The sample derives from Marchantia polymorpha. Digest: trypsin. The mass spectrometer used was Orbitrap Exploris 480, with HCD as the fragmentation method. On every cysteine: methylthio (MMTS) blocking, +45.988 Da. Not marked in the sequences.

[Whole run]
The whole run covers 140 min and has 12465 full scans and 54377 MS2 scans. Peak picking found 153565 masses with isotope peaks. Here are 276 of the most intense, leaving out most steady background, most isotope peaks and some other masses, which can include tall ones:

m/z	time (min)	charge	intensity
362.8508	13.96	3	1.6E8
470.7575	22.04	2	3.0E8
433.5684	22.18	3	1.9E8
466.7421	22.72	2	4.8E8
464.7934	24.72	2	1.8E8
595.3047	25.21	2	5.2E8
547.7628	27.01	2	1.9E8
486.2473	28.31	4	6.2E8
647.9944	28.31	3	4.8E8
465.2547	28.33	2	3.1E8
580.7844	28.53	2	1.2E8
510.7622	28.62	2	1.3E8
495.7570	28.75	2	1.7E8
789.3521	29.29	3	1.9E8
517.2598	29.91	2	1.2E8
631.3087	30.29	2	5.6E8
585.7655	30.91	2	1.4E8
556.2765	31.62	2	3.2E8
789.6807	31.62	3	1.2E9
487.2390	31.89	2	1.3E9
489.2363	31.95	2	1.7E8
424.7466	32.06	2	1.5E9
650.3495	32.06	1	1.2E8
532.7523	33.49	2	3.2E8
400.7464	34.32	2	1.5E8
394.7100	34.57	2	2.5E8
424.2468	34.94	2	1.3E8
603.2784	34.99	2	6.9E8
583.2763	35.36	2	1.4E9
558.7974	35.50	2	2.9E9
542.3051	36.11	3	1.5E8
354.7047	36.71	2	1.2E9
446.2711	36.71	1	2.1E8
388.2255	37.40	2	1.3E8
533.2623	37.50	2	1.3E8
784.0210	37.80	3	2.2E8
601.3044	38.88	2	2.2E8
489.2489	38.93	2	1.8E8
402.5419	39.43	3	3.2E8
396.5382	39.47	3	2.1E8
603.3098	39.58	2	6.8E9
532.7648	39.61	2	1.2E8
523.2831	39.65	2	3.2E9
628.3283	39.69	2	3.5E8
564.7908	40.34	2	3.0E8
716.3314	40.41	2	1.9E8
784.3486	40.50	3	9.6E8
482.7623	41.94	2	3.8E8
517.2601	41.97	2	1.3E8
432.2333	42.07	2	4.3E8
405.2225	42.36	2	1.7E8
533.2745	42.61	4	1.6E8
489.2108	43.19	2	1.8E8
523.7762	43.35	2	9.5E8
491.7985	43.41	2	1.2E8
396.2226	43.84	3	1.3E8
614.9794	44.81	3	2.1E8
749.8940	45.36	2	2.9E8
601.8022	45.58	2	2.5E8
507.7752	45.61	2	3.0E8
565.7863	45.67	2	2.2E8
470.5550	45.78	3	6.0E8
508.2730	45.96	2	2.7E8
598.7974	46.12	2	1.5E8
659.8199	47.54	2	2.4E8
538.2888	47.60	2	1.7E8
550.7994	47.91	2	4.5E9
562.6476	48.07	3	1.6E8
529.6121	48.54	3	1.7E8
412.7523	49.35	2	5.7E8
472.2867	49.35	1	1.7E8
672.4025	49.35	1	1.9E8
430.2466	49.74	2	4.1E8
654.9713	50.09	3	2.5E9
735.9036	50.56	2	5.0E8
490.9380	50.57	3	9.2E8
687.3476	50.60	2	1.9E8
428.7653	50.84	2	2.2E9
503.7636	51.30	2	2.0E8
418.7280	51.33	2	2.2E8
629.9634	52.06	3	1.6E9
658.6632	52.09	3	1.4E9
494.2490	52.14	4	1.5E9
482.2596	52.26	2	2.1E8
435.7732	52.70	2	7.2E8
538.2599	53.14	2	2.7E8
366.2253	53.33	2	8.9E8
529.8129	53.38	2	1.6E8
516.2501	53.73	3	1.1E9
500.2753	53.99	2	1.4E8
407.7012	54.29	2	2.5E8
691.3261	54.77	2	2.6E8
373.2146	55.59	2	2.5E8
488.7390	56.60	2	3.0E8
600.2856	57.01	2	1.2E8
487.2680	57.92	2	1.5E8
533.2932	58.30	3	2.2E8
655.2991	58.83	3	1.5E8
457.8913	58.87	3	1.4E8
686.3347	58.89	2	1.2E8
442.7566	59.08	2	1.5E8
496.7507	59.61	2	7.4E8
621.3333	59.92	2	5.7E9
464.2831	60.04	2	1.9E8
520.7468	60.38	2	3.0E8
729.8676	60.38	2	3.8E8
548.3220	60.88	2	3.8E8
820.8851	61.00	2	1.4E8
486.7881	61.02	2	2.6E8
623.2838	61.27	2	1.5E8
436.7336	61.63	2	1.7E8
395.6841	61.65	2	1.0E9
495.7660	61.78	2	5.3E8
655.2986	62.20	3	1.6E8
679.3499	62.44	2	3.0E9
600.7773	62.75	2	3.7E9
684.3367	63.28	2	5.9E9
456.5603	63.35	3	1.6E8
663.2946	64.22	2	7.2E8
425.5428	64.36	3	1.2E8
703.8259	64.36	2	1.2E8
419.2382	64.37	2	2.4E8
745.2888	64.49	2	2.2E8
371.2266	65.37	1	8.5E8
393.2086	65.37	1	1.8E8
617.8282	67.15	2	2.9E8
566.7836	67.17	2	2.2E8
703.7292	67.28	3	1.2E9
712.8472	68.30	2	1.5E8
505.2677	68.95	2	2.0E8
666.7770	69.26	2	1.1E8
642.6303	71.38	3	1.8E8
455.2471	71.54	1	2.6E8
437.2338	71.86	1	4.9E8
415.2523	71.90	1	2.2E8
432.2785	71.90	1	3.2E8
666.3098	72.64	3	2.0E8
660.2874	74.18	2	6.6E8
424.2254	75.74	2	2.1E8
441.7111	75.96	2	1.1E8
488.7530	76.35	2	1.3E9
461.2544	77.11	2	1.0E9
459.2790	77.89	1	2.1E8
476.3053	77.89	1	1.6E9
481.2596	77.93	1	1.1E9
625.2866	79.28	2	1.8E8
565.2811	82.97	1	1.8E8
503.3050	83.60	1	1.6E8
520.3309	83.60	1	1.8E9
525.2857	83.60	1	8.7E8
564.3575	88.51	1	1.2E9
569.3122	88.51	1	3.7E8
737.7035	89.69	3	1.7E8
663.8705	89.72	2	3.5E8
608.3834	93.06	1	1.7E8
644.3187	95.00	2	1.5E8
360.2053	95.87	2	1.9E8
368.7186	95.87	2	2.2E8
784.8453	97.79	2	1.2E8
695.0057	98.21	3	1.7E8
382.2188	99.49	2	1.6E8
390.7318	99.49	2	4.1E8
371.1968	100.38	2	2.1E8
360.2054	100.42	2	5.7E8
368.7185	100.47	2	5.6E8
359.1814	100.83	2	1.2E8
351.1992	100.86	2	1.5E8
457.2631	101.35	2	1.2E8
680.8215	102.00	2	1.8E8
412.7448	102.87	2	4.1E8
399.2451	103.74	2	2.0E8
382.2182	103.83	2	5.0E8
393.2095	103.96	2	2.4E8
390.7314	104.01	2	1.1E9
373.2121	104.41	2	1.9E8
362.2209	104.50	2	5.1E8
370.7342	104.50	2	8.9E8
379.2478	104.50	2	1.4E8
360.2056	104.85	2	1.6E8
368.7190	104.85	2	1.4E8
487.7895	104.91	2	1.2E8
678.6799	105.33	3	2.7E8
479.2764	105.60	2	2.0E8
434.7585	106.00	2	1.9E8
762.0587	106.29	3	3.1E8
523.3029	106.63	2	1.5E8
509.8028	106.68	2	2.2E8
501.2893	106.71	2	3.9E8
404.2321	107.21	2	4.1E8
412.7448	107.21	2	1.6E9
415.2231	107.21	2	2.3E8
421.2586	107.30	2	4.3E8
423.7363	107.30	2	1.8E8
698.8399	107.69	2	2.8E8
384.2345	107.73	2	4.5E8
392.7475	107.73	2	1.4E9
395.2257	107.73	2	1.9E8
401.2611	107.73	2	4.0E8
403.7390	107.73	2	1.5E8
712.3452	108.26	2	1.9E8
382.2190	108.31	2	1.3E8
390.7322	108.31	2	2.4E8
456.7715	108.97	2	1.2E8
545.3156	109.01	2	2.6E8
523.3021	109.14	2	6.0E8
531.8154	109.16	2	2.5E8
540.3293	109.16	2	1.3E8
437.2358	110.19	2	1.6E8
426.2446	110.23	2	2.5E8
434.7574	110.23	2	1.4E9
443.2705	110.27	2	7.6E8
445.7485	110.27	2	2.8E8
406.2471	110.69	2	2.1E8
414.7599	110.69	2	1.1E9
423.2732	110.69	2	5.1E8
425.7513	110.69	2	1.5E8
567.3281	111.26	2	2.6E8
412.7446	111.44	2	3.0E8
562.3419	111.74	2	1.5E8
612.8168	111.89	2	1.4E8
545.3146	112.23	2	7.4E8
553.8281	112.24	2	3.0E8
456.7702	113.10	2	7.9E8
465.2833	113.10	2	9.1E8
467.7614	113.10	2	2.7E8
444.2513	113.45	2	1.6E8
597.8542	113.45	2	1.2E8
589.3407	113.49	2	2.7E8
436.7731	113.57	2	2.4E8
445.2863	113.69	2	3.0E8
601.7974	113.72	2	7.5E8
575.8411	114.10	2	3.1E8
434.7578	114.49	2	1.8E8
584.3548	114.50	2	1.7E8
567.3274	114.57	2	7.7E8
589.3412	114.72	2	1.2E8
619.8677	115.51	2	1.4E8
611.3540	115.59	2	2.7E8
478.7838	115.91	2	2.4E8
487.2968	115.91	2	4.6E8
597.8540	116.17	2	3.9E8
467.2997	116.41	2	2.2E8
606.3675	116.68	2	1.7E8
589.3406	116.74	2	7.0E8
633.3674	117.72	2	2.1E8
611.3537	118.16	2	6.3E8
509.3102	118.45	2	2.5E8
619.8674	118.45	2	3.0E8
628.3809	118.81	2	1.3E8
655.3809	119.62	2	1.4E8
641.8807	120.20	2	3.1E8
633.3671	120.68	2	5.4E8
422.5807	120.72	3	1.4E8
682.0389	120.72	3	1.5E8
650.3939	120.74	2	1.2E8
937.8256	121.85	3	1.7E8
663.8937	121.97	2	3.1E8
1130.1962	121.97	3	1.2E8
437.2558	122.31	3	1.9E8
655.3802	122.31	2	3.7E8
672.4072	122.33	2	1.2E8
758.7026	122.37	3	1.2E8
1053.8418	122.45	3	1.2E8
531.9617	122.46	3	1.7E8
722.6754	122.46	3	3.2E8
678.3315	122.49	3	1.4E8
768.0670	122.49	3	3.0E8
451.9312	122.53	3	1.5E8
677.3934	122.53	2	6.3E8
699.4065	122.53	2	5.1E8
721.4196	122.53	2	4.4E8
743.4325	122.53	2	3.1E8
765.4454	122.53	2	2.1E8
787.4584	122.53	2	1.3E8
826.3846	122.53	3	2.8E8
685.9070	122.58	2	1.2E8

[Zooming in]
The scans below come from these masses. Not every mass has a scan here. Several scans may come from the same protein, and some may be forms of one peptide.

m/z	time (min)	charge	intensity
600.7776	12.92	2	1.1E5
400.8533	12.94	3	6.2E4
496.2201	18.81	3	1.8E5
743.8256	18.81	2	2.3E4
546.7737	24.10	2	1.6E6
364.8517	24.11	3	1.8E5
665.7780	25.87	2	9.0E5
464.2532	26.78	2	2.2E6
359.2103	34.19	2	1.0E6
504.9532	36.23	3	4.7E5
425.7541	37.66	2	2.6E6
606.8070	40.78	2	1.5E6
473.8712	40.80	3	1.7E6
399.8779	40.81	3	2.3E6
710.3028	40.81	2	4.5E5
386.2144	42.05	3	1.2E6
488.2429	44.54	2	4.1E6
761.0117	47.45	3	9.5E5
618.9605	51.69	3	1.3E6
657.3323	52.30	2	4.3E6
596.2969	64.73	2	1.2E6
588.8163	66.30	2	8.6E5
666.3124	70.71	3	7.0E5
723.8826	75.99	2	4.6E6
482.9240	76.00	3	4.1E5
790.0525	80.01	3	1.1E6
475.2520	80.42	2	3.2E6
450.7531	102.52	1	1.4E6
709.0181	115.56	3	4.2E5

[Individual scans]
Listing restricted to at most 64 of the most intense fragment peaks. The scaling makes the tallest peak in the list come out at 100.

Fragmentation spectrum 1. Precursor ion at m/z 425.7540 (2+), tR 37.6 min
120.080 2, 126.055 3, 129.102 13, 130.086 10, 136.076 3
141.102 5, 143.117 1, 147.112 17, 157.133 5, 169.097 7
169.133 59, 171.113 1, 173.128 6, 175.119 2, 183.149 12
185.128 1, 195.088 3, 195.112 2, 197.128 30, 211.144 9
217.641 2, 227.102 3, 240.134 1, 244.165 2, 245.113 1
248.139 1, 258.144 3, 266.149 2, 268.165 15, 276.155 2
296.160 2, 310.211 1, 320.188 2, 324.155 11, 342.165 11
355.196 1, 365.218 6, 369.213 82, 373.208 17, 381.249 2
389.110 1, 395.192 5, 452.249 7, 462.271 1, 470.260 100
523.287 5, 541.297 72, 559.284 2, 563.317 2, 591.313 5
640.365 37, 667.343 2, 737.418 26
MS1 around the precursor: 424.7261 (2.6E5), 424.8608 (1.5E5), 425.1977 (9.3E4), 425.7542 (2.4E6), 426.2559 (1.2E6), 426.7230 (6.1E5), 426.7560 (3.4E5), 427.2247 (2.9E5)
Fragment matches:
mz,ion
147.112,y1
276.155,y2
373.208,y3
470.260,y4
541.297,y5
640.365,y6
737.418,y7
369.213,y7++
211.144,b2
310.211,b3
381.249,b4
129.102,y1-H2O
130.086,y1-NH3
258.144,y2-H2O
355.196,y3-H2O
452.249,y4-H2O
523.287,y5-H2O
183.149,a2
141.102,internal-AP-CO
143.117,internal-VA-CO
169.097,internal-AP
169.133,internal-PV-CO
171.113,internal-VA
195.112,internal-PP
197.128,internal-PV
227.102,internal-PE
266.149,internal-APP
268.165,internal-PVA
324.155,internal-PPE
365.218,internal-PVAP
395.192,internal-APPE
462.271,internal-PVAPP
591.313,internal-PVAPPE
Match: IPVAPPEK, 99%

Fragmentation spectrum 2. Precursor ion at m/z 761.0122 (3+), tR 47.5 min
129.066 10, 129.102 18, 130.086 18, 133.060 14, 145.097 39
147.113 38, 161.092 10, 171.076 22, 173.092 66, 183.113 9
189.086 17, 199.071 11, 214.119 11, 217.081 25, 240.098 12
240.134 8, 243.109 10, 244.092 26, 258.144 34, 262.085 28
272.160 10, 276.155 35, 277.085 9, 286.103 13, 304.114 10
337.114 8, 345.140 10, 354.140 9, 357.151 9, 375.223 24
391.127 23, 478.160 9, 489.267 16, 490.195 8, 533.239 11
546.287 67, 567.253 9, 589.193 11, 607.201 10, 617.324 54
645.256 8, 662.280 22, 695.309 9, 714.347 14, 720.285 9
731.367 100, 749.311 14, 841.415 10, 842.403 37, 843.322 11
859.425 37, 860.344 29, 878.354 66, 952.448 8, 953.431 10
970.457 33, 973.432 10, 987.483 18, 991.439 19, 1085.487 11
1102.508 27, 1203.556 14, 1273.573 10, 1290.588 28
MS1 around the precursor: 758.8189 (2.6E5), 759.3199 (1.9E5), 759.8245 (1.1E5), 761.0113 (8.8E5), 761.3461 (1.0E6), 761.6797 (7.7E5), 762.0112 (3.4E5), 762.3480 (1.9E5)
Fragment matches:
mz,ion
147.113,y1
276.155,y2
375.223,y3
489.267,y4
546.287,y5
617.324,y6
731.367,y7
859.425,y8
987.483,y9
1102.508,y10
1203.556,y11
1290.588,y12
173.092,b2
272.160,b3
533.239,b5
662.280,b6
749.311,b7
878.354,b8
991.439,b9
129.102,y1-H2O
130.086,y1-NH3
258.144,y2-H2O
714.347,y7-NH3
841.415,y8-H2O
842.403,y8-NH3
970.457,y9-NH3
1085.487,y10-NH3
1273.573,y12-NH3
645.256,b6-NH3
860.344,b8-H2O
973.432,b9-H2O
145.097,a2
129.066,internal-AG
161.092,internal-ST-CO
171.076,internal-ST-H2O
189.086,internal-ST
199.071,internal-ES-H2O
214.119,internal-VN
217.081,internal-ES
243.109,internal-QN
244.092,internal-DQ
262.085,internal-NM[+15.9949]
277.085,internal-M[+15.9949]E
286.103,internal-STD-H2O
304.114,internal-STD
345.140,internal-TDQ
357.151,internal-NAGN
391.127,internal-NM[+15.9949]E
478.160,internal-NM[+15.9949]ES
490.195,internal-VNM[+15.9949]E
Match: TAVNM[+15.9949]ESEISTDQQNAGNVEK, 99%

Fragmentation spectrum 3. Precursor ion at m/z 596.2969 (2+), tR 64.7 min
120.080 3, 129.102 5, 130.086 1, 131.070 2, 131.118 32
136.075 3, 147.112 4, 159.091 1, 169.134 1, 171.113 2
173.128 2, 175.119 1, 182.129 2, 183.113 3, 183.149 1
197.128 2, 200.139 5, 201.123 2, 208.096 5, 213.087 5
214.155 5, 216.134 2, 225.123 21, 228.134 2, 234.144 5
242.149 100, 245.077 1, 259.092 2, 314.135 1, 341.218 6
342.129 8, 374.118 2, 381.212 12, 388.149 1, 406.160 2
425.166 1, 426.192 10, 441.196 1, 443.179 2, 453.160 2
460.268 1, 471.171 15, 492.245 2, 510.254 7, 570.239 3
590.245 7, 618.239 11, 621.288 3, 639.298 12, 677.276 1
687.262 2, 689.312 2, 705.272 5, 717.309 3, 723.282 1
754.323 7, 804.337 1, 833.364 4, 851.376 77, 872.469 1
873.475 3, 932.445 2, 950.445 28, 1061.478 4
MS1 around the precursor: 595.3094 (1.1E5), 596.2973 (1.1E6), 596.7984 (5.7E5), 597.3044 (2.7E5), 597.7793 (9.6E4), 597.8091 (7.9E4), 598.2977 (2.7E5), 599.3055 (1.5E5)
Fragment matches:
mz,ion
147.112,y1
234.144,y2
381.212,y3
510.254,y4
639.298,y5
754.323,y6
851.376,y7
426.192,y7++
950.445,y8
242.149,b2
341.218,b3
129.102,y1-H2O
130.086,y1-NH3
216.134,y2-H2O
492.245,y4-H2O
621.288,y5-H2O
833.364,y7-H2O
1061.478,y9-NH3
225.123,b2-NH3
214.155,a2
169.134,internal-VP-CO
197.128,internal-VP
200.139,internal-QV-CO
213.087,internal-PD
228.134,internal-QV
245.077,internal-DE
259.092,internal-EE
342.129,internal-PDE
374.118,internal-DEE
388.149,internal-EEF-H2O
406.160,internal-EEF
441.196,internal-VPDE
471.171,internal-PDEE
618.239,internal-PDEEF
705.272,internal-PDEEFS
120.080,imm. F
Match: LQVPDEEFSK, 99%

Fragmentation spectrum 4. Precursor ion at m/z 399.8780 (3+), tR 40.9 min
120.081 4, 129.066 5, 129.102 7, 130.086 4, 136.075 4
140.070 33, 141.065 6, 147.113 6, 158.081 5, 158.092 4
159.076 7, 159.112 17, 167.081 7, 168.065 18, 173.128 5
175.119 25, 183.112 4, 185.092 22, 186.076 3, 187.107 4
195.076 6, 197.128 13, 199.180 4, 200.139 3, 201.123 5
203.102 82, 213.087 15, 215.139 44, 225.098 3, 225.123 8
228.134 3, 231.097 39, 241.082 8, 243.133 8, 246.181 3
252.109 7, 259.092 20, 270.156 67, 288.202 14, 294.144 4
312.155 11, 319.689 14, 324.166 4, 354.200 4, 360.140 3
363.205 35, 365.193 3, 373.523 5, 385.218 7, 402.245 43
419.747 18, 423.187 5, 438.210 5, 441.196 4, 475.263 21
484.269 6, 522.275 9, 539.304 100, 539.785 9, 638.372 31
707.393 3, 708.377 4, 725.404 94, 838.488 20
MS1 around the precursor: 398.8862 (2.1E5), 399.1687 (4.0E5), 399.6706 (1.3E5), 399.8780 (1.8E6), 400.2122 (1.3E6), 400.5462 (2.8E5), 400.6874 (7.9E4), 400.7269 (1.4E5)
Fragment matches:
mz,ion
175.119,y1
288.202,y2
402.245,y3
539.304,y4
270.156,y4++
638.372,y5
319.689,y5++
725.404,y6
363.205,y6++
838.488,y7
419.747,y7++
484.269,y8++
231.097,b2
360.140,b3
158.092,y1-NH3
385.218,y3-NH3
522.275,y4-NH3
707.393,y6-H2O
708.377,y6-NH3
354.200,y6-H2O++
475.263,y8-H2O++
539.785,y9-H2O++
213.087,b2-H2O
203.102,a2
159.112,internal-SV-CO
173.128,internal-LS-CO
183.112,internal-LS-H2O
187.107,internal-SV
200.139,internal-NI-CO
201.123,internal-LS
215.139,internal-EL-CO
225.123,internal-EL-H2O
228.134,internal-NI
241.082,internal-EE-H2O
243.133,internal-EL
252.109,internal-HN
259.092,internal-EE
324.166,internal-SVH
365.193,internal-HNI
438.210,internal-SVHN
Match: TEELSVHNIR, 99%

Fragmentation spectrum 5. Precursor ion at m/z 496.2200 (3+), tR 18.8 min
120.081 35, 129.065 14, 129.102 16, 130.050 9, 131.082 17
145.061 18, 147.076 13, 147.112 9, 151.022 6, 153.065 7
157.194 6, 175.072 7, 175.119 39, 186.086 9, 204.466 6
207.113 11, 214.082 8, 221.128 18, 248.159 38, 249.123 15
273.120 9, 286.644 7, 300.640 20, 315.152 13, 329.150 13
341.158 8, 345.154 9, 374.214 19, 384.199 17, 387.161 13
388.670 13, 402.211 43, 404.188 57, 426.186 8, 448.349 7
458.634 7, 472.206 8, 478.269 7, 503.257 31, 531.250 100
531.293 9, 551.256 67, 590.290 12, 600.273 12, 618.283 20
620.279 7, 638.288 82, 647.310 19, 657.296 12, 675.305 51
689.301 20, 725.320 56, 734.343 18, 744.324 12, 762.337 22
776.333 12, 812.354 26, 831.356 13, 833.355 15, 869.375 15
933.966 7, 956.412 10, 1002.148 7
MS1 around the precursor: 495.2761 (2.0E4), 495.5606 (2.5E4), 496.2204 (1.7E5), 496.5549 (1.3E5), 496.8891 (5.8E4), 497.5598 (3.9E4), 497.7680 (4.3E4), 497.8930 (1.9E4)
Fragment matches:
mz,ion
175.119,y1
404.188,y3
551.256,y4
638.288,y5
725.320,y6
812.354,y7
869.375,y8
956.412,y9
402.211,b4
531.250,b5
618.283,b6
675.305,b7
762.337,b8
273.120,y2-NH3
387.161,y3-NH3
620.279,y5-H2O
426.186,y8-H2O++
384.199,b4-H2O
600.273,b6-H2O
300.640,b6-H2O++
657.296,b7-H2O
329.150,b7-H2O++
744.324,b8-H2O
831.356,b9-H2O
374.214,a4
503.257,a5
590.290,a6
647.310,a7
734.343,a8
145.061,internal-GS
147.076,internal-SS-CO
175.072,internal-SS
120.081,imm. F
Match: RGSTESGSSSFNDR, 99%

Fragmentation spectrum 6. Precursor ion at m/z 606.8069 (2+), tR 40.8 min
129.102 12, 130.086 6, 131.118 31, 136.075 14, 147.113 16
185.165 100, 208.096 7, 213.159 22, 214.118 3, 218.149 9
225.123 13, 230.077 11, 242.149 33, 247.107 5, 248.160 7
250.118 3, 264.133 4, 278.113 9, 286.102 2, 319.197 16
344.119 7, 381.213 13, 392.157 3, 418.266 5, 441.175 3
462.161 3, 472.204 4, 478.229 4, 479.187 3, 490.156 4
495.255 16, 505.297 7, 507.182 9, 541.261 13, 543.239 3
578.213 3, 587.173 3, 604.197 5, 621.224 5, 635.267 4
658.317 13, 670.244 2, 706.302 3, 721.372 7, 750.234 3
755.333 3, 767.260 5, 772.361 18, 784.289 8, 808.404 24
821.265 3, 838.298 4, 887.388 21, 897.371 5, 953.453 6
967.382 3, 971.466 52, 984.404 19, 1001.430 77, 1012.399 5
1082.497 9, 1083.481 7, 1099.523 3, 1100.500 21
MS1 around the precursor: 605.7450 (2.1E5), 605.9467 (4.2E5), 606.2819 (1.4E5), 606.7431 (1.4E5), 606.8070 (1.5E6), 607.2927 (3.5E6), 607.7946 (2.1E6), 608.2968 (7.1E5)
Fragment matches:
mz,ion
147.113,y1
248.160,y2
319.197,y3
418.266,y4
505.297,y5
721.372,y7
808.404,y8
971.466,y9
1099.523,y10
242.149,b2
129.102,y1-H2O
130.086,y1-NH3
953.453,y9-H2O
1082.497,y10-NH3
541.261,y10-H2O++
225.123,b2-NH3
136.075,imm. Y
Match: IQYSDTSVATK, 99%

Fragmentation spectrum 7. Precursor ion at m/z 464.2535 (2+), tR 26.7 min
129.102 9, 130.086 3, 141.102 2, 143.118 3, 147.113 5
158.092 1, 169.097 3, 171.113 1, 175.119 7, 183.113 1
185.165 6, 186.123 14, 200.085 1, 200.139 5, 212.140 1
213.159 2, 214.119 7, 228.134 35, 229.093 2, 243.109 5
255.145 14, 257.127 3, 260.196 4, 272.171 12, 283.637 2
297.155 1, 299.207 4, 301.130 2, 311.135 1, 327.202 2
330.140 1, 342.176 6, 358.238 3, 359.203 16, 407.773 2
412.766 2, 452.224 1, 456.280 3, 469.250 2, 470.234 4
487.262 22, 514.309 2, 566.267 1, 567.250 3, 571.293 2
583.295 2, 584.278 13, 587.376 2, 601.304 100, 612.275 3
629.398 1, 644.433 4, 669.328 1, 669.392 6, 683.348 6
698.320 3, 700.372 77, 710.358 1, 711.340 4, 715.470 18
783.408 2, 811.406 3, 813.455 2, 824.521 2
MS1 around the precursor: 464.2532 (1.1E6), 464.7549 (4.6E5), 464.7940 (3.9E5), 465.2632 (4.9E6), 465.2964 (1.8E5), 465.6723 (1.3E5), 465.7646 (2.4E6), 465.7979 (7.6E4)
Fragment matches:
mz,ion
175.119,y1
272.171,y2
359.203,y3
487.262,y4
601.304,y5
700.372,y6
813.455,y7
228.134,b3
327.202,b4
158.092,y1-NH3
255.145,y2-NH3
342.176,y3-NH3
469.250,y4-H2O
470.234,y4-NH3
583.295,y5-H2O
584.278,y5-NH3
683.348,y6-NH3
200.139,a3
299.207,a4
143.118,internal-GI-CO
171.113,internal-GI
185.165,internal-IV-CO
186.123,internal-VN-CO
213.159,internal-IV
214.119,internal-VN
243.109,internal-NQ
330.140,internal-NQS
Match: GGIVNQSPR, 99%

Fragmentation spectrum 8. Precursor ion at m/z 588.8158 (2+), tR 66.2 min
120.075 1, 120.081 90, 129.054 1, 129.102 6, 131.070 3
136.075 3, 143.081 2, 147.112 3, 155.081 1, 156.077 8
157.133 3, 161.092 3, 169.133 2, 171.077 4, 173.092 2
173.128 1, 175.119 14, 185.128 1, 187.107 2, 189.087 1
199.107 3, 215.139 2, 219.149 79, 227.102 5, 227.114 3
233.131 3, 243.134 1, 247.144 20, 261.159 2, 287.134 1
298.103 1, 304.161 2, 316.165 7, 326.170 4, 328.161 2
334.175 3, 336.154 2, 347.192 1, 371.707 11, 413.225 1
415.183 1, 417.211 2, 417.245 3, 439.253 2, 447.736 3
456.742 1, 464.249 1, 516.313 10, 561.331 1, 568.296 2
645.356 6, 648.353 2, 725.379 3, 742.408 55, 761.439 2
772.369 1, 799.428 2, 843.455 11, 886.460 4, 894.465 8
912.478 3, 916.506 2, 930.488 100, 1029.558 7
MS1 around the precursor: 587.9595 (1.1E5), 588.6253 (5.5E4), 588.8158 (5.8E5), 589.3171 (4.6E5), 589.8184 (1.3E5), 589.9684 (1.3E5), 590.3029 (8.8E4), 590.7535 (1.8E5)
Fragment matches:
mz,ion
175.119,y1
304.161,y2
417.245,y3
516.313,y4
645.356,y5
742.408,y6
371.707,y6++
843.455,y7
930.488,y8
1029.558,y9
247.144,b2
334.175,b3
287.134,y2-NH3
725.379,y6-NH3
413.225,y7-H2O++
912.478,y8-H2O
456.742,y8-H2O++
316.165,b3-H2O
417.211,b4-H2O
219.149,a2
161.092,internal-ST-CO
171.077,internal-ST-H2O
187.107,internal-VS
189.087,internal-ST
199.107,internal-TP
215.139,internal-LE-CO
227.102,internal-PE
243.134,internal-LE
326.170,internal-PEV
415.183,internal-STPE
439.253,internal-PEVL
568.296,internal-PEVLE
120.081,imm. F
Match: FVSTPEVLER, 99%

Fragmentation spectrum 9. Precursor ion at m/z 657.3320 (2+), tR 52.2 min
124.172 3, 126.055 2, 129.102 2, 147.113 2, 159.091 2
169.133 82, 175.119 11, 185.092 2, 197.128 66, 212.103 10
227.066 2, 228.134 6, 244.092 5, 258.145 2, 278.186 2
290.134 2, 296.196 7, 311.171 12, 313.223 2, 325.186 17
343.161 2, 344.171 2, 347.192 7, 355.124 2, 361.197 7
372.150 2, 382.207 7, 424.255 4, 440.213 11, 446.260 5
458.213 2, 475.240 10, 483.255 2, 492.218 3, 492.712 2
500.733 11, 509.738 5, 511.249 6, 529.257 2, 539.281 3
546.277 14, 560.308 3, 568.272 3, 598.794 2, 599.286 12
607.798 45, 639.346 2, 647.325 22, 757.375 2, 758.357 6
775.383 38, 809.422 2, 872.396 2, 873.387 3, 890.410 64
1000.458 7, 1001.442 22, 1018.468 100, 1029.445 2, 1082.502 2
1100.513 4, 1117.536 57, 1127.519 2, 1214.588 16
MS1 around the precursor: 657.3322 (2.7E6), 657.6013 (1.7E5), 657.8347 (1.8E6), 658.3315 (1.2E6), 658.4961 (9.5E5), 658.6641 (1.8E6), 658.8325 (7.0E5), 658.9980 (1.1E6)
Fragment matches:
mz,ion
175.119,y1
361.197,y2
475.240,y3
546.277,y4
647.325,y5
775.383,y6
890.410,y7
1018.468,y8
509.738,y8++
1117.536,y9
1214.588,y10
607.798,y10++
197.128,b2
296.196,b3
424.255,b4
539.281,b5
344.171,y2-NH3
458.213,y3-NH3
757.375,y6-H2O
758.357,y6-NH3
872.396,y7-H2O
873.387,y7-NH3
1000.458,y8-H2O
1001.442,y8-NH3
500.733,y8-H2O++
1100.513,y9-NH3
598.794,y10-H2O++
599.286,y10-NH3++
278.186,b3-H2O
169.133,a2
228.134,internal-VQ
244.092,internal-QD
325.186,internal-PVQ
343.161,internal-VQD
372.150,internal-QDQ
440.213,internal-PVQD
568.272,internal-PVQDQ
159.091,imm. W
Match: VPVQDQTANWR, 99%

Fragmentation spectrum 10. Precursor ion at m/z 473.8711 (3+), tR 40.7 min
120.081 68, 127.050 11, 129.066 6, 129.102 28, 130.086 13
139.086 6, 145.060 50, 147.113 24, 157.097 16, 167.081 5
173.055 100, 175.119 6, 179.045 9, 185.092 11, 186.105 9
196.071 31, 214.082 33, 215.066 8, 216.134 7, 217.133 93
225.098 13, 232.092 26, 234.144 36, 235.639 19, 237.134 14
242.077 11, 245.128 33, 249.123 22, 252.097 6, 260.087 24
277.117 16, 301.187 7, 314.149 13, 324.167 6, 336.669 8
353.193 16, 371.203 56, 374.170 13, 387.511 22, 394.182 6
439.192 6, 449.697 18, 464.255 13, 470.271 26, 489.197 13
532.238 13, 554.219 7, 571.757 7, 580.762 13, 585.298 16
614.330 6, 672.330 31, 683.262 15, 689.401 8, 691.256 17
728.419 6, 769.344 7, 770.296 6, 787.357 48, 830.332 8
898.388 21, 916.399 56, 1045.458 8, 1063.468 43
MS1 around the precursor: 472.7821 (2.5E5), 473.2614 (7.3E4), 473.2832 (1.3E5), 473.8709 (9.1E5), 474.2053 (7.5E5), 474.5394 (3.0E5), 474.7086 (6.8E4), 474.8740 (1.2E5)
Fragment matches:
mz,ion
147.113,y1
234.144,y2
371.203,y3
186.105,y3++
470.271,y4
235.639,y4++
585.298,y5
672.330,y6
336.669,y6++
787.357,y7
394.182,y7++
916.399,y8
1063.468,y9
532.238,y9++
580.762,y10++
387.511,y10+++
173.055,b2
260.087,b3
129.102,y1-H2O
130.086,y1-NH3
216.134,y2-H2O
353.193,y3-H2O
769.344,y7-H2O
898.388,y8-H2O
449.697,y8-H2O++
1045.458,y9-H2O
571.757,y10-H2O++
242.077,b3-H2O
145.060,a2
232.092,a3
157.097,internal-SP-CO
167.081,internal-SP-H2O
185.092,internal-SP
217.133,internal-PF-CO
225.098,internal-HS
237.134,internal-VH
245.128,internal-PF
249.123,internal-FE-CO
277.117,internal-FE
324.167,internal-VHS
374.170,internal-PFE
439.192,internal-SDVH
489.197,internal-PFED
691.256,internal-PFEDSD
120.081,imm. F
Match: DGSPFEDSDVHSK, 99%

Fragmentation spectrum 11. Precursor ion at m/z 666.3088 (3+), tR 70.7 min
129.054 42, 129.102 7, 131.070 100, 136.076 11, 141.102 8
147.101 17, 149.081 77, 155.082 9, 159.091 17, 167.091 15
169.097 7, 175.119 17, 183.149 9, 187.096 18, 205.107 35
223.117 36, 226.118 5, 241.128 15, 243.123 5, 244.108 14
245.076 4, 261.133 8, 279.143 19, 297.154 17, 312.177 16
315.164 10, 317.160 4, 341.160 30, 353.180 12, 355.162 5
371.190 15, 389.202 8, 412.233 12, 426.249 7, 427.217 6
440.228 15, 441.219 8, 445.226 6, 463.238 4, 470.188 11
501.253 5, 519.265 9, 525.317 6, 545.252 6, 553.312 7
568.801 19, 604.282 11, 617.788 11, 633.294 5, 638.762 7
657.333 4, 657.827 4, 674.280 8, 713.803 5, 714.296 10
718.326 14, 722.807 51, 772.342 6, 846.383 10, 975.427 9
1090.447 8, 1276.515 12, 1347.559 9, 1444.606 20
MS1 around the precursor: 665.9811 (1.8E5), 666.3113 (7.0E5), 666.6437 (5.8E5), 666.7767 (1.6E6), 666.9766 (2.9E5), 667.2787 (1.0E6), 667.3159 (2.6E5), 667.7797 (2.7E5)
Fragment matches:
mz,ion
175.119,y1
312.177,y2
441.219,y3
604.282,y4
718.326,y5
846.383,y6
975.427,y7
1090.447,y8
1276.515,y10
638.762,y10++
1347.559,y11
674.280,y11++
1444.606,y12
722.807,y12++
772.342,y13++
553.312,b5
713.803,y12-H2O++
714.296,y12-NH3++
183.149,a2
525.317,a5
226.118,internal-PAG
341.160,internal-PGW
355.162,internal-PAGE
440.228,internal-PGWV
470.188,internal-PAGED
136.076,imm. Y
159.091,imm. W
Match: LPGWVPAGEDEQNYEHR, 99%

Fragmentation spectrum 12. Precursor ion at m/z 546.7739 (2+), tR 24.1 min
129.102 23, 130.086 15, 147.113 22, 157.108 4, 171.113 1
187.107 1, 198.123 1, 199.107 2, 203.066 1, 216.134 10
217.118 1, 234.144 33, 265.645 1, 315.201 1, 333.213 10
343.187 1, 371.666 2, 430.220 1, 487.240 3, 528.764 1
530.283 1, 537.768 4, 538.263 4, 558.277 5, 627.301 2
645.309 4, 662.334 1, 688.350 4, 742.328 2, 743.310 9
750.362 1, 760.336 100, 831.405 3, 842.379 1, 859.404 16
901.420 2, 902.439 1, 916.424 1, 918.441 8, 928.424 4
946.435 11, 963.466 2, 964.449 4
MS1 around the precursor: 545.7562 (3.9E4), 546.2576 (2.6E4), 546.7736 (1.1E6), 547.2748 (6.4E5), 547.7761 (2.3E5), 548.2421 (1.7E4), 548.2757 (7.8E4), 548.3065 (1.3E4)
Fragment matches:
mz,ion
147.113,y1
234.144,y2
333.213,y3
750.362,y8
343.187,b2
430.220,b3
487.240,b4
558.277,b5
645.309,b6
760.336,b7
859.404,b8
946.435,b9
129.102,y1-H2O
130.086,y1-NH3
216.134,y2-H2O
217.118,y2-NH3
315.201,y3-H2O
627.301,b6-H2O
742.328,b7-H2O
743.310,b7-NH3
371.666,b7-H2O++
842.379,b8-NH3
928.424,b9-H2O
530.283,a5
831.405,a8
918.441,a9
537.768,p-H2O++
538.263,p-NH3++
187.107,internal-VS
203.066,internal-SD
Match: RWSGASDVSK, 99%

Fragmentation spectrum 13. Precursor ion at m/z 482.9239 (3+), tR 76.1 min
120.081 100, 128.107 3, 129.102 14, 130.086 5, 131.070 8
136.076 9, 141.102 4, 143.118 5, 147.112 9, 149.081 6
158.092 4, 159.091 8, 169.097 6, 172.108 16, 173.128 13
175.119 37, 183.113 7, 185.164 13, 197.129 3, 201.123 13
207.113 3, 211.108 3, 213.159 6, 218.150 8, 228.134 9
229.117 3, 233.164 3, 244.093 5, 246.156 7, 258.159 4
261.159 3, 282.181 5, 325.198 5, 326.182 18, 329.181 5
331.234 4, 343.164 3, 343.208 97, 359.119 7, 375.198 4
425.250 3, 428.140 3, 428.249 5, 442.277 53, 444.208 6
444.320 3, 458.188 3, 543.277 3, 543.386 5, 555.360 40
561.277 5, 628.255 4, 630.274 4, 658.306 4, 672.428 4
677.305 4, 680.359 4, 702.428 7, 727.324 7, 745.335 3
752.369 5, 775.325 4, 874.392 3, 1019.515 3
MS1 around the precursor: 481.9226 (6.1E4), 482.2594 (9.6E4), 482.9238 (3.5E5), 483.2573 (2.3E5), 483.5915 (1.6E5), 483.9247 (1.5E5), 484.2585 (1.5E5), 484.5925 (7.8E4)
Fragment matches:
mz,ion
175.119,y1
246.156,y2
343.208,y3
172.108,y3++
442.277,y4
555.360,y5
702.428,y6
1019.515,y9
201.123,b2
428.249,b4
543.277,b5
658.306,b6
745.335,b7
158.092,y1-NH3
325.198,y3-H2O
326.182,y3-NH3
425.250,y4-NH3
183.113,b2-H2O
282.181,b3-H2O
727.324,b7-H2O
874.392,b8-H2O
173.128,a2
141.102,internal-PA-CO
169.097,internal-PA
185.164,internal-IV-CO
197.129,internal-VP
213.159,internal-IV
228.134,internal-VQ
233.164,internal-FI-CO
244.093,internal-QD
261.159,internal-FI
329.181,internal-TVQ
359.119,internal-QDD
444.208,internal-TVQD
458.188,internal-VQDD
120.081,imm. F
Match: VTVQDDSFIVPAR, 99%

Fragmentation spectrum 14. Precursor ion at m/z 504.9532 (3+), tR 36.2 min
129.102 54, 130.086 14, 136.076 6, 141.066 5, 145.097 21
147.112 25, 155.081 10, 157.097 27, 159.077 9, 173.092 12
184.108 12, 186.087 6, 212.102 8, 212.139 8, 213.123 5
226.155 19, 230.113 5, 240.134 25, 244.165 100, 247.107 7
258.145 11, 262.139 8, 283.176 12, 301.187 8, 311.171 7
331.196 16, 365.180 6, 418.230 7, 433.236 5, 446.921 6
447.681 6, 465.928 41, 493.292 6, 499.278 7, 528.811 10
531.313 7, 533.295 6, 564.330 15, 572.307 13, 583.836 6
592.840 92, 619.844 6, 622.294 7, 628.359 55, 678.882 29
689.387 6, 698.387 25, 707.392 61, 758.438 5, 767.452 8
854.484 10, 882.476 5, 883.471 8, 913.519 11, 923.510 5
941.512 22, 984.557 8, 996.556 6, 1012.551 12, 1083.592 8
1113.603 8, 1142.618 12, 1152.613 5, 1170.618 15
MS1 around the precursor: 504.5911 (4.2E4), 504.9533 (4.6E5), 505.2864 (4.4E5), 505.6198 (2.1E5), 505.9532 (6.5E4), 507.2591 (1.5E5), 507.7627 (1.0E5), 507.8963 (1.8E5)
Fragment matches:
mz,ion
147.112,y1
244.165,y2
331.196,y3
418.230,y4
531.313,y5
758.438,y8
493.292,y10++
528.811,y11++
564.330,y12++
592.840,y13++
628.359,y14++
678.882,y15++
707.392,y16++
157.097,b2
258.145,b3
883.471,b11
130.086,y1-NH3
226.155,y2-H2O
583.836,y13-H2O++
619.844,y14-NH3++
698.387,y16-H2O++
240.134,b3-H2O
311.171,b4-H2O
433.236,b11-H2O++
129.102,a2
499.278,p-NH3+++
141.066,internal-GT-H2O
145.097,internal-TA-CO
155.081,internal-TA-H2O
159.077,internal-GT
173.092,internal-TA
212.102,internal-GTA-H2O
230.113,internal-GTA
Match: VGTAGAAGR[+14.0157]GAVLSSPK, 85%

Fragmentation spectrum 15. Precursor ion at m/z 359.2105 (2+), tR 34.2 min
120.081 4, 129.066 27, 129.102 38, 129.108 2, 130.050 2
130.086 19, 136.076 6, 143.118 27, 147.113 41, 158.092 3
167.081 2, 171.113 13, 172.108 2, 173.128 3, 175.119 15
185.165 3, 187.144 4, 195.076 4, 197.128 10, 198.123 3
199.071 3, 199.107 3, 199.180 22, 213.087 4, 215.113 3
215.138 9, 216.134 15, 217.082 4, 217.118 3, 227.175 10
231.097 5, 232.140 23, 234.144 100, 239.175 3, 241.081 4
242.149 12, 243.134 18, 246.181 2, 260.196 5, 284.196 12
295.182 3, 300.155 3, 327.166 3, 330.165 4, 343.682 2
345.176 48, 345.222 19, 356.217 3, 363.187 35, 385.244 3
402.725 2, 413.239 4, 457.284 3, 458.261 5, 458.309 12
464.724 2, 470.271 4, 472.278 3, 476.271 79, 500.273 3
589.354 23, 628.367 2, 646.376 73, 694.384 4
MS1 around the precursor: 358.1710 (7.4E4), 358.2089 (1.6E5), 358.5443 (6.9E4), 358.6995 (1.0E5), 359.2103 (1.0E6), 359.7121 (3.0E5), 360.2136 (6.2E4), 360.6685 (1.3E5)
Fragment matches:
mz,ion
147.113,y1
234.144,y2
363.187,y3
476.271,y4
589.354,y5
295.182,y5++
646.376,y6
129.066,b2
242.149,b3
129.102,y1-H2O
130.086,y1-NH3
216.134,y2-H2O
217.118,y2-NH3
345.176,y3-H2O
458.261,y4-H2O
628.367,y6-H2O
143.118,internal-GL-CO
171.113,internal-GL
199.071,internal-ES-H2O
199.180,internal-LL-CO
215.138,internal-LE-CO
217.082,internal-ES
227.175,internal-LL
243.134,internal-LE
284.196,internal-GLL
330.165,internal-LES
356.217,internal-LLE
413.239,internal-GLLE
Match: AGLLESK, 99%

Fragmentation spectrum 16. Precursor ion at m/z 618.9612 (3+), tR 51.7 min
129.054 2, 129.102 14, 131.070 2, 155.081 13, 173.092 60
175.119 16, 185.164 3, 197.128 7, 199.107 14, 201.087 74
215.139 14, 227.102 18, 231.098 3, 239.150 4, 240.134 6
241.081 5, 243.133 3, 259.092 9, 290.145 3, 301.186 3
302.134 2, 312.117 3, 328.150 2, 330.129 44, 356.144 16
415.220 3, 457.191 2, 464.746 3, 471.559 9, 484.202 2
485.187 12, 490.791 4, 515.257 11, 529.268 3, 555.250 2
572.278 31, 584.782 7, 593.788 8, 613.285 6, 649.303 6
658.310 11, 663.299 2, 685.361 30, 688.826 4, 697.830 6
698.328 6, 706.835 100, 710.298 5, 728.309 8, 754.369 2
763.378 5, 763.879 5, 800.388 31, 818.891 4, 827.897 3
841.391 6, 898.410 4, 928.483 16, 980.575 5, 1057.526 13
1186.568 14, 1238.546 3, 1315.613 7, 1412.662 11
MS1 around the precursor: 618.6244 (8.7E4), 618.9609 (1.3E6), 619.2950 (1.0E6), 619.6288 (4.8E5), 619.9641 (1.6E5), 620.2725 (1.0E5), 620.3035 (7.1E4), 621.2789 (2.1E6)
Fragment matches:
mz,ion
175.119,y1
290.145,y2
515.257,y4
572.278,y5
685.361,y6
800.388,y7
928.483,y8
464.746,y8++
1057.526,y9
529.268,y9++
1186.568,y10
593.788,y10++
1315.613,y11
658.310,y11++
1412.662,y12
706.835,y12++
763.378,y13++
827.897,y14++
201.087,b2
330.129,b3
555.250,y5-NH3
584.782,y10-H2O++
649.303,y11-H2O++
697.830,y12-H2O++
698.328,y12-NH3++
754.369,y13-H2O++
818.891,y14-H2O++
312.117,b3-H2O
173.092,a2
302.134,a3
613.285,p-NH3+++
155.081,internal-GP
199.107,internal-PE-CO
215.139,internal-EI-CO
227.102,internal-PE
231.098,internal-EE-CO
241.081,internal-EE-H2O
243.133,internal-EI
259.092,internal-EE
356.144,internal-PEE
485.187,internal-PEEE
728.309,internal-PEEEKD
763.879,y13++ isotope
Match: AEEIPEEEKDLGPQDR, 99%

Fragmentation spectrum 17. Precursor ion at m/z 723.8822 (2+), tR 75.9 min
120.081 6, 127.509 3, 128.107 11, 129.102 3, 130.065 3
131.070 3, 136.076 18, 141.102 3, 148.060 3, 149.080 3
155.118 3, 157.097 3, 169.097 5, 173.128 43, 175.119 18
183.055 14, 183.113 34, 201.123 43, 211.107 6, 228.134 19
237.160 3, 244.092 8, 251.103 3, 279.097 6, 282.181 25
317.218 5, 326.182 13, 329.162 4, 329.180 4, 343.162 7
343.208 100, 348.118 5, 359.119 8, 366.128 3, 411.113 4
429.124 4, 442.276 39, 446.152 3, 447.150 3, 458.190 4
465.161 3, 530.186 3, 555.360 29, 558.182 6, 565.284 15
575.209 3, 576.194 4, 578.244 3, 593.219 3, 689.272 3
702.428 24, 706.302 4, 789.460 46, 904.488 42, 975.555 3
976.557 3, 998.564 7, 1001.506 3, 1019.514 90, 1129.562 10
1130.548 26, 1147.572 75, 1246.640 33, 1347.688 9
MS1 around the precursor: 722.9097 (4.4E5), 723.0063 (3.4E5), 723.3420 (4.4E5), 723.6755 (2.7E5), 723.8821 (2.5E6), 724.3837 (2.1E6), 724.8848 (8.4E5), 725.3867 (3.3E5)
Same neutral mass as scan 13, at another charge and at about the same time. Shared peaks include scan 13's b2, y1, y3, y4, y5, y6 and y9.
Fragment matches:
mz,ion
175.119,y1
343.208,y3
442.276,y4
555.360,y5
702.428,y6
789.460,y7
904.488,y8
1019.514,y9
1147.572,y10
1246.640,y11
1347.688,y12
201.123,b2
326.182,y3-NH3
1001.506,y9-H2O
1129.562,y10-H2O
1130.548,y10-NH3
565.284,y10-H2O++
183.113,b2-H2O
282.181,b3-H2O
173.128,a2
141.102,internal-PA-CO
169.097,internal-PA
228.134,internal-VQ
244.092,internal-QD
329.180,internal-TVQ
343.162,internal-VQD
359.119,internal-QDD
446.152,internal-QDDS
458.190,internal-VQDD
465.161,internal-DDSF
120.081,imm. F
Match: VTVQDDSFIVPAR, 99%

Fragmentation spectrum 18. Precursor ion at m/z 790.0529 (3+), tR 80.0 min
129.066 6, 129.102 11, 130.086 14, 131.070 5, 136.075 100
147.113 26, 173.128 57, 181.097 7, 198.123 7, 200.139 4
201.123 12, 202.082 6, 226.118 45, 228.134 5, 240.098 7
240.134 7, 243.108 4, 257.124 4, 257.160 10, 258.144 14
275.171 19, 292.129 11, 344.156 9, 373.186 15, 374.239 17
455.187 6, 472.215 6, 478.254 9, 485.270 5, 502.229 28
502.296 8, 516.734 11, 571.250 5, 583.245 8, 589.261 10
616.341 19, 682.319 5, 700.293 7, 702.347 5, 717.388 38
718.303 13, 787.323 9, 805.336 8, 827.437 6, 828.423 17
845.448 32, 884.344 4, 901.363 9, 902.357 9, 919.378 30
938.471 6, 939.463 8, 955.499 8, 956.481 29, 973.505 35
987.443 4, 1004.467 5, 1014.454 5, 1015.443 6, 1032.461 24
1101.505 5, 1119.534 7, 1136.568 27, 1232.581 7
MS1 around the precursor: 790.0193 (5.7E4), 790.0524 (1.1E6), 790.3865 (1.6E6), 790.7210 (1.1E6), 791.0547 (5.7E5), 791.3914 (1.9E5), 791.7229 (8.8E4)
Fragment matches:
mz,ion
147.113,y1
275.171,y2
374.239,y3
502.296,y4
616.341,y5
717.388,y6
845.448,y7
973.505,y8
1136.568,y9
201.123,b2
702.347,b6
1232.581,b11
129.102,y1-H2O
130.086,y1-NH3
257.160,y2-H2O
258.144,y2-NH3
485.270,y4-NH3
827.437,y7-H2O
828.423,y7-NH3
955.499,y8-H2O
956.481,y8-NH3
478.254,y8-H2O++
1119.534,y9-NH3
987.443,b9-H2O
173.128,a2
198.123,internal-PQ-CO
200.139,internal-NL-CO
202.082,internal-SN
226.118,internal-PQ
228.134,internal-NL
243.108,internal-NQ
257.124,internal-QQ
292.129,internal-YQ
344.156,internal-QTN
373.186,internal-PQF
472.215,internal-QQTN
502.229,internal-PQFE
589.261,internal-PQFES
718.303,internal-PQFESE
136.075,imm. Y
Match: SLPQFESESNLYQQTNQVQK, 99%

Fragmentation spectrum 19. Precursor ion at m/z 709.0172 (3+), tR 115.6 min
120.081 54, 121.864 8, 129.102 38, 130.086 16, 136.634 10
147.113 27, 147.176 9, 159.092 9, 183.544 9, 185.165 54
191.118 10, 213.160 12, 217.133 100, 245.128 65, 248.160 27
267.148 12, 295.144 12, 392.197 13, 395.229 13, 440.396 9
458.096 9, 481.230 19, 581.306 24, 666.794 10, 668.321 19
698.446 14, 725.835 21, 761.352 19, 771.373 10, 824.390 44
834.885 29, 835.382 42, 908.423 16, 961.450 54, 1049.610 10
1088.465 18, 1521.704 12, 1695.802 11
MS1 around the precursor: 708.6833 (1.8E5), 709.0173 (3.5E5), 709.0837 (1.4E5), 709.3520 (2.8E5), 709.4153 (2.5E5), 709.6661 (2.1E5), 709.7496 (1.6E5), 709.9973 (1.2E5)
Fragment matches:
mz,ion
147.113,y1
248.160,y2
395.229,y3
581.306,y4
824.390,y7
961.450,y8
481.230,y8++
668.321,y12++
725.835,y13++
1521.704,y14
761.352,y14++
834.885,y15++
908.423,y16++
213.160,b2
129.102,y1-H2O
130.086,y1-NH3
185.165,a2
217.133,internal-PF-CO
245.128,internal-PF
267.148,internal-FF-CO
295.144,internal-FF
392.197,internal-PFF
120.081,imm. F
159.092,imm. W
835.382,y15++ isotope
Match: LVPFFADSSTVHGADWFTK, 99%

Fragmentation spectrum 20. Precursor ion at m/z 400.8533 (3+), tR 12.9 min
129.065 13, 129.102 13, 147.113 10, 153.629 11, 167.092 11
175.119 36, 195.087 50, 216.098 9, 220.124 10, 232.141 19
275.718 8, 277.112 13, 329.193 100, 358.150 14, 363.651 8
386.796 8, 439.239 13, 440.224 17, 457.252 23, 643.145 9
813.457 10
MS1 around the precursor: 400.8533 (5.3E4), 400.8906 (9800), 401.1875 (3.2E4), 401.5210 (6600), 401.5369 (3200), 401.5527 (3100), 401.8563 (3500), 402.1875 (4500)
Fragment matches:
mz,ion
175.119,y1
232.141,y2
329.193,y3
457.252,y4
195.087,b2
358.150,b3
439.239,y4-H2O
440.224,y4-NH3
363.651,b7-H2O++
167.092,a2
216.098,internal-SQ
Match: GHYGNSQQPGR, 99%

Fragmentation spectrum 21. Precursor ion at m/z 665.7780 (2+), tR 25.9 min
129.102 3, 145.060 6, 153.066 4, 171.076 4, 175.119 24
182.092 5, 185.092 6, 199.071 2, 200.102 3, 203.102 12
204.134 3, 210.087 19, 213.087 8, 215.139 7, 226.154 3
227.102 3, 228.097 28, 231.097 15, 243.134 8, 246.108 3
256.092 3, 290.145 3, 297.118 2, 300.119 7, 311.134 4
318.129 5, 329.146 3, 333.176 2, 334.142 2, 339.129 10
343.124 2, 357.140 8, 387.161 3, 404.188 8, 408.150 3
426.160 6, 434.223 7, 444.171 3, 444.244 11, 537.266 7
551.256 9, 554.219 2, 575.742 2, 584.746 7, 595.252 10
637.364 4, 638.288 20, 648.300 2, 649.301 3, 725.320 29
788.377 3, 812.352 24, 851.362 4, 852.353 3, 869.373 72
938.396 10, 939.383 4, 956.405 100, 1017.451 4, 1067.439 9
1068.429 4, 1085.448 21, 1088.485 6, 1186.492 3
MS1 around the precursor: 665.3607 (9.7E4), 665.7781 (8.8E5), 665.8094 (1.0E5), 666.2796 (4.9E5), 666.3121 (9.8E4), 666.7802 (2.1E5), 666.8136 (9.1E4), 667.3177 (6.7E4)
Relative to scan 5, the neutral mass is about 156.10 Da lighter. Shared peaks include scan 5's y1, y3, y4, y5, y6, y7, y8 and y9. Moved by the same mass: that scan's b4 to 246.108 (b3 here).
Fragment matches:
mz,ion
175.119,y1
290.145,y2
404.188,y3
551.256,y4
638.288,y5
725.320,y6
812.352,y7
869.373,y8
956.405,y9
1085.448,y10
1186.492,y11
145.060,b2
246.108,b3
387.161,y3-NH3
851.362,y8-H2O
852.353,y8-NH3
938.396,y9-H2O
939.383,y9-NH3
1067.439,y10-H2O
1068.429,y10-NH3
584.746,y11-H2O++
228.097,b3-H2O
357.140,b4-H2O
444.171,b5-H2O
203.102,internal-TE-CO
213.087,internal-TE-H2O
231.097,internal-TE
300.119,internal-STE-H2O
318.129,internal-STE
Match: GSTESGSSSFNDR, 99%

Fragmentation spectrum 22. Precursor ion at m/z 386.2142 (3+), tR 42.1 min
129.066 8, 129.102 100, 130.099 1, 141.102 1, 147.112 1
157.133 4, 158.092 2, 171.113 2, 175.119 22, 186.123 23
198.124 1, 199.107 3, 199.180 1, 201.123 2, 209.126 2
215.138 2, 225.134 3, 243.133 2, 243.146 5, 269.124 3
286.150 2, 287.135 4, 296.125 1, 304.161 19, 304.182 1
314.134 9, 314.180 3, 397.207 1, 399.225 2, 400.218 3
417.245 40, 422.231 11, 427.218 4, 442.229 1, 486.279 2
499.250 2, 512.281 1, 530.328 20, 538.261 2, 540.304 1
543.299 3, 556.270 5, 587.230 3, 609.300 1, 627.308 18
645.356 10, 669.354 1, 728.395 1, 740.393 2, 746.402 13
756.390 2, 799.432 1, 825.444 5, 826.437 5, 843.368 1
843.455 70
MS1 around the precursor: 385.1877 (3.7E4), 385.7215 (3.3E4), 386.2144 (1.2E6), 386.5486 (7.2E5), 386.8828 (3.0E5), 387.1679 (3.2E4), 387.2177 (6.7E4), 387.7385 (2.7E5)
Fragment matches:
mz,ion
175.119,y1
304.161,y2
417.245,y3
209.126,y3++
530.328,y4
645.356,y5
746.402,y6
843.455,y7
422.231,y7++
486.279,y8++
543.299,y10++
129.066,b2
314.180,b4
512.281,b6
627.308,b7
740.393,b8
286.150,y2-H2O
287.135,y2-NH3
400.218,y3-NH3
728.395,y6-H2O
825.444,y7-H2O
609.300,b7-H2O
158.092,a3
171.113,internal-PT-CO
186.123,internal-GK
199.107,internal-PT
215.138,internal-LE-CO
243.133,internal-LE
243.146,internal-GGK
296.125,internal-PTD-H2O
314.134,internal-PTD
427.218,internal-PTDI
442.229,internal-KPTD
540.304,internal-PTDIL
Match: AGGKPTDILER, 99%

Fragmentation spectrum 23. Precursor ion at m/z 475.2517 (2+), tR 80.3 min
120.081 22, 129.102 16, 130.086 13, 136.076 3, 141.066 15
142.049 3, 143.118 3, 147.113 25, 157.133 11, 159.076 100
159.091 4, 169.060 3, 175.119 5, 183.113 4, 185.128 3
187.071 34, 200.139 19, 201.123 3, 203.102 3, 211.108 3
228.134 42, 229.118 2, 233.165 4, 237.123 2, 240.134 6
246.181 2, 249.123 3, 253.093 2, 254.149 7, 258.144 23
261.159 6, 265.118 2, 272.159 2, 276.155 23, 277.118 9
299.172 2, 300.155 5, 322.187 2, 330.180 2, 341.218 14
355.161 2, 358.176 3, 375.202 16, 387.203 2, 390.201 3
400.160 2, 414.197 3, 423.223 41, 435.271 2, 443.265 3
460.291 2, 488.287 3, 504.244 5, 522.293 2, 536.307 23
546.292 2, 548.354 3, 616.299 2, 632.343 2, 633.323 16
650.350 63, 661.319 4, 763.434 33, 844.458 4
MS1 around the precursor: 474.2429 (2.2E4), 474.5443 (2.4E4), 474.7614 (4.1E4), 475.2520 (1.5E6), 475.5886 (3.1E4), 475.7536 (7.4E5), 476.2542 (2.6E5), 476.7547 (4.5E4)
Fragment matches:
mz,ion
147.113,y1
276.155,y2
423.223,y3
536.307,y4
650.350,y5
763.434,y6
187.071,b2
300.155,b3
414.197,b4
129.102,y1-H2O
130.086,y1-NH3
258.144,y2-H2O
632.343,y5-H2O
633.323,y5-NH3
169.060,b2-H2O
159.076,a2
272.159,a3
157.133,internal-AI-CO
185.128,internal-AI
200.139,internal-IN-CO
228.134,internal-IN
233.165,internal-LF-CO
249.123,internal-FE-CO
261.159,internal-LF
277.118,internal-FE
299.172,internal-AIN
341.218,internal-INL
375.202,internal-NLF
390.201,internal-LFE
488.287,internal-INLF
504.244,internal-NLFE
120.081,imm. F
Match: DAINLFEK, 99%

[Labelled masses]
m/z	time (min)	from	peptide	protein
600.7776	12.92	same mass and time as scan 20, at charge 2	GHYGNSQQPGR	COP1-interacting protein 7 (A0A176VPS5)
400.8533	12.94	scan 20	GHYGNSQQPGR	COP1-interacting protein 7 (A0A176VPS5)
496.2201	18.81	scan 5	RGSTESGSSSFNDR	COP1-interacting protein 7 (A0A176VPS5)
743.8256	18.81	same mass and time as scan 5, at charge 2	RGSTESGSSSFNDR	COP1-interacting protein 7 (A0A176VPS5)
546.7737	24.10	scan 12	RWSGASDVSK	COP1-interacting protein 7 (A0A176VPS5)
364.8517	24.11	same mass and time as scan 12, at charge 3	RWSGASDVSK	COP1-interacting protein 7 (A0A176VPS5)
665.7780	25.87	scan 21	GSTESGSSSFNDR	COP1-interacting protein 7 (A0A176VPS5)
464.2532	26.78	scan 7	GGIVNQSPR	COP1-interacting protein 7 (A0A176VPS5)
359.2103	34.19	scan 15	AGLLESK	COP1-interacting protein 7 (A0A176VPS5)
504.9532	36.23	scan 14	VGTAGAAGR[+14.0157]GAVLSSPK	COP1-interacting protein 7 (A0A176VPS5)
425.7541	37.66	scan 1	IPVAPPEK	ubiquitinyl hydrolase 1 (A0A176W5H6)
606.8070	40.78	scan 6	IQYSDTSVATK	ubiquitinyl hydrolase 1 (A0A176W5H6)
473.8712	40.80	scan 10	DGSPFEDSDVHSK	COP1-interacting protein 7 (A0A176VPS5)
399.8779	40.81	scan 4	TEELSVHNIR	ubiquitinyl hydrolase 1 (A0A176W5H6)
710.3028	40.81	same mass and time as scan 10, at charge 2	DGSPFEDSDVHSK	COP1-interacting protein 7 (A0A176VPS5)
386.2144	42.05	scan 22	AGGKPTDILER	ubiquitinyl hydrolase 1 (A0A176W5H6)
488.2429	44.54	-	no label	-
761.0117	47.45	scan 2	TAVNM[+15.9949]ESEISTDQQNAGNVEK	COP1-interacting protein 7 (A0A176VPS5)
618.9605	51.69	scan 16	AEEIPEEEKDLGPQDR	ubiquitinyl hydrolase 1 (A0A176W5H6)
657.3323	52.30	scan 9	VPVQDQTANWR	COP1-interacting protein 7 (A0A176VPS5)
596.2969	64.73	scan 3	LQVPDEEFSK	ubiquitinyl hydrolase 1 (A0A176W5H6)
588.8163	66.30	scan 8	FVSTPEVLER	COP1-interacting protein 7 (A0A176VPS5)
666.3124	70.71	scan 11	LPGWVPAGEDEQNYEHR	COP1-interacting protein 7 (A0A176VPS5)
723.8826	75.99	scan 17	VTVQDDSFIVPAR	COP1-interacting protein 7 (A0A176VPS5)
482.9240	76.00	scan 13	VTVQDDSFIVPAR	COP1-interacting protein 7 (A0A176VPS5)
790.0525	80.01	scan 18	SLPQFESESNLYQQTNQVQK	COP1-interacting protein 7 (A0A176VPS5)
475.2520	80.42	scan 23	DAINLFEK	COP1-interacting protein 7 (A0A176VPS5)
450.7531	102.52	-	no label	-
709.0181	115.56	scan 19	LVPFFADSSTVHGADWFTK	COP1-interacting protein 7 (A0A176VPS5)

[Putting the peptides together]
- Scans 1, 3, 4, 6, 16 and 22: 6 peptides of ubiquitinyl hydrolase 1 (AXG93_2334s1170, A0A176W5H6). These scans cover residues 265-275, 689-696, 725-735, 922-931, 995-1010 and 1055-1064 of its 1131 residues.
- Scans 2, 5, 7, 8, 9, 10, 11, 12, 13, 14, 15, 17, 18, 19, 20, 21 and 23: 16 peptides of COP1-interacting protein 7 (AXG93_3544s1010, A0A176VPS5). These scans cover residues 111-129, 138-147, 460-468, 486-513, 799-806, 826-839, 842-851, 860-872, 946-965, 1049-1093, 1231-1237 and 1302-1318 of its 1965 residues.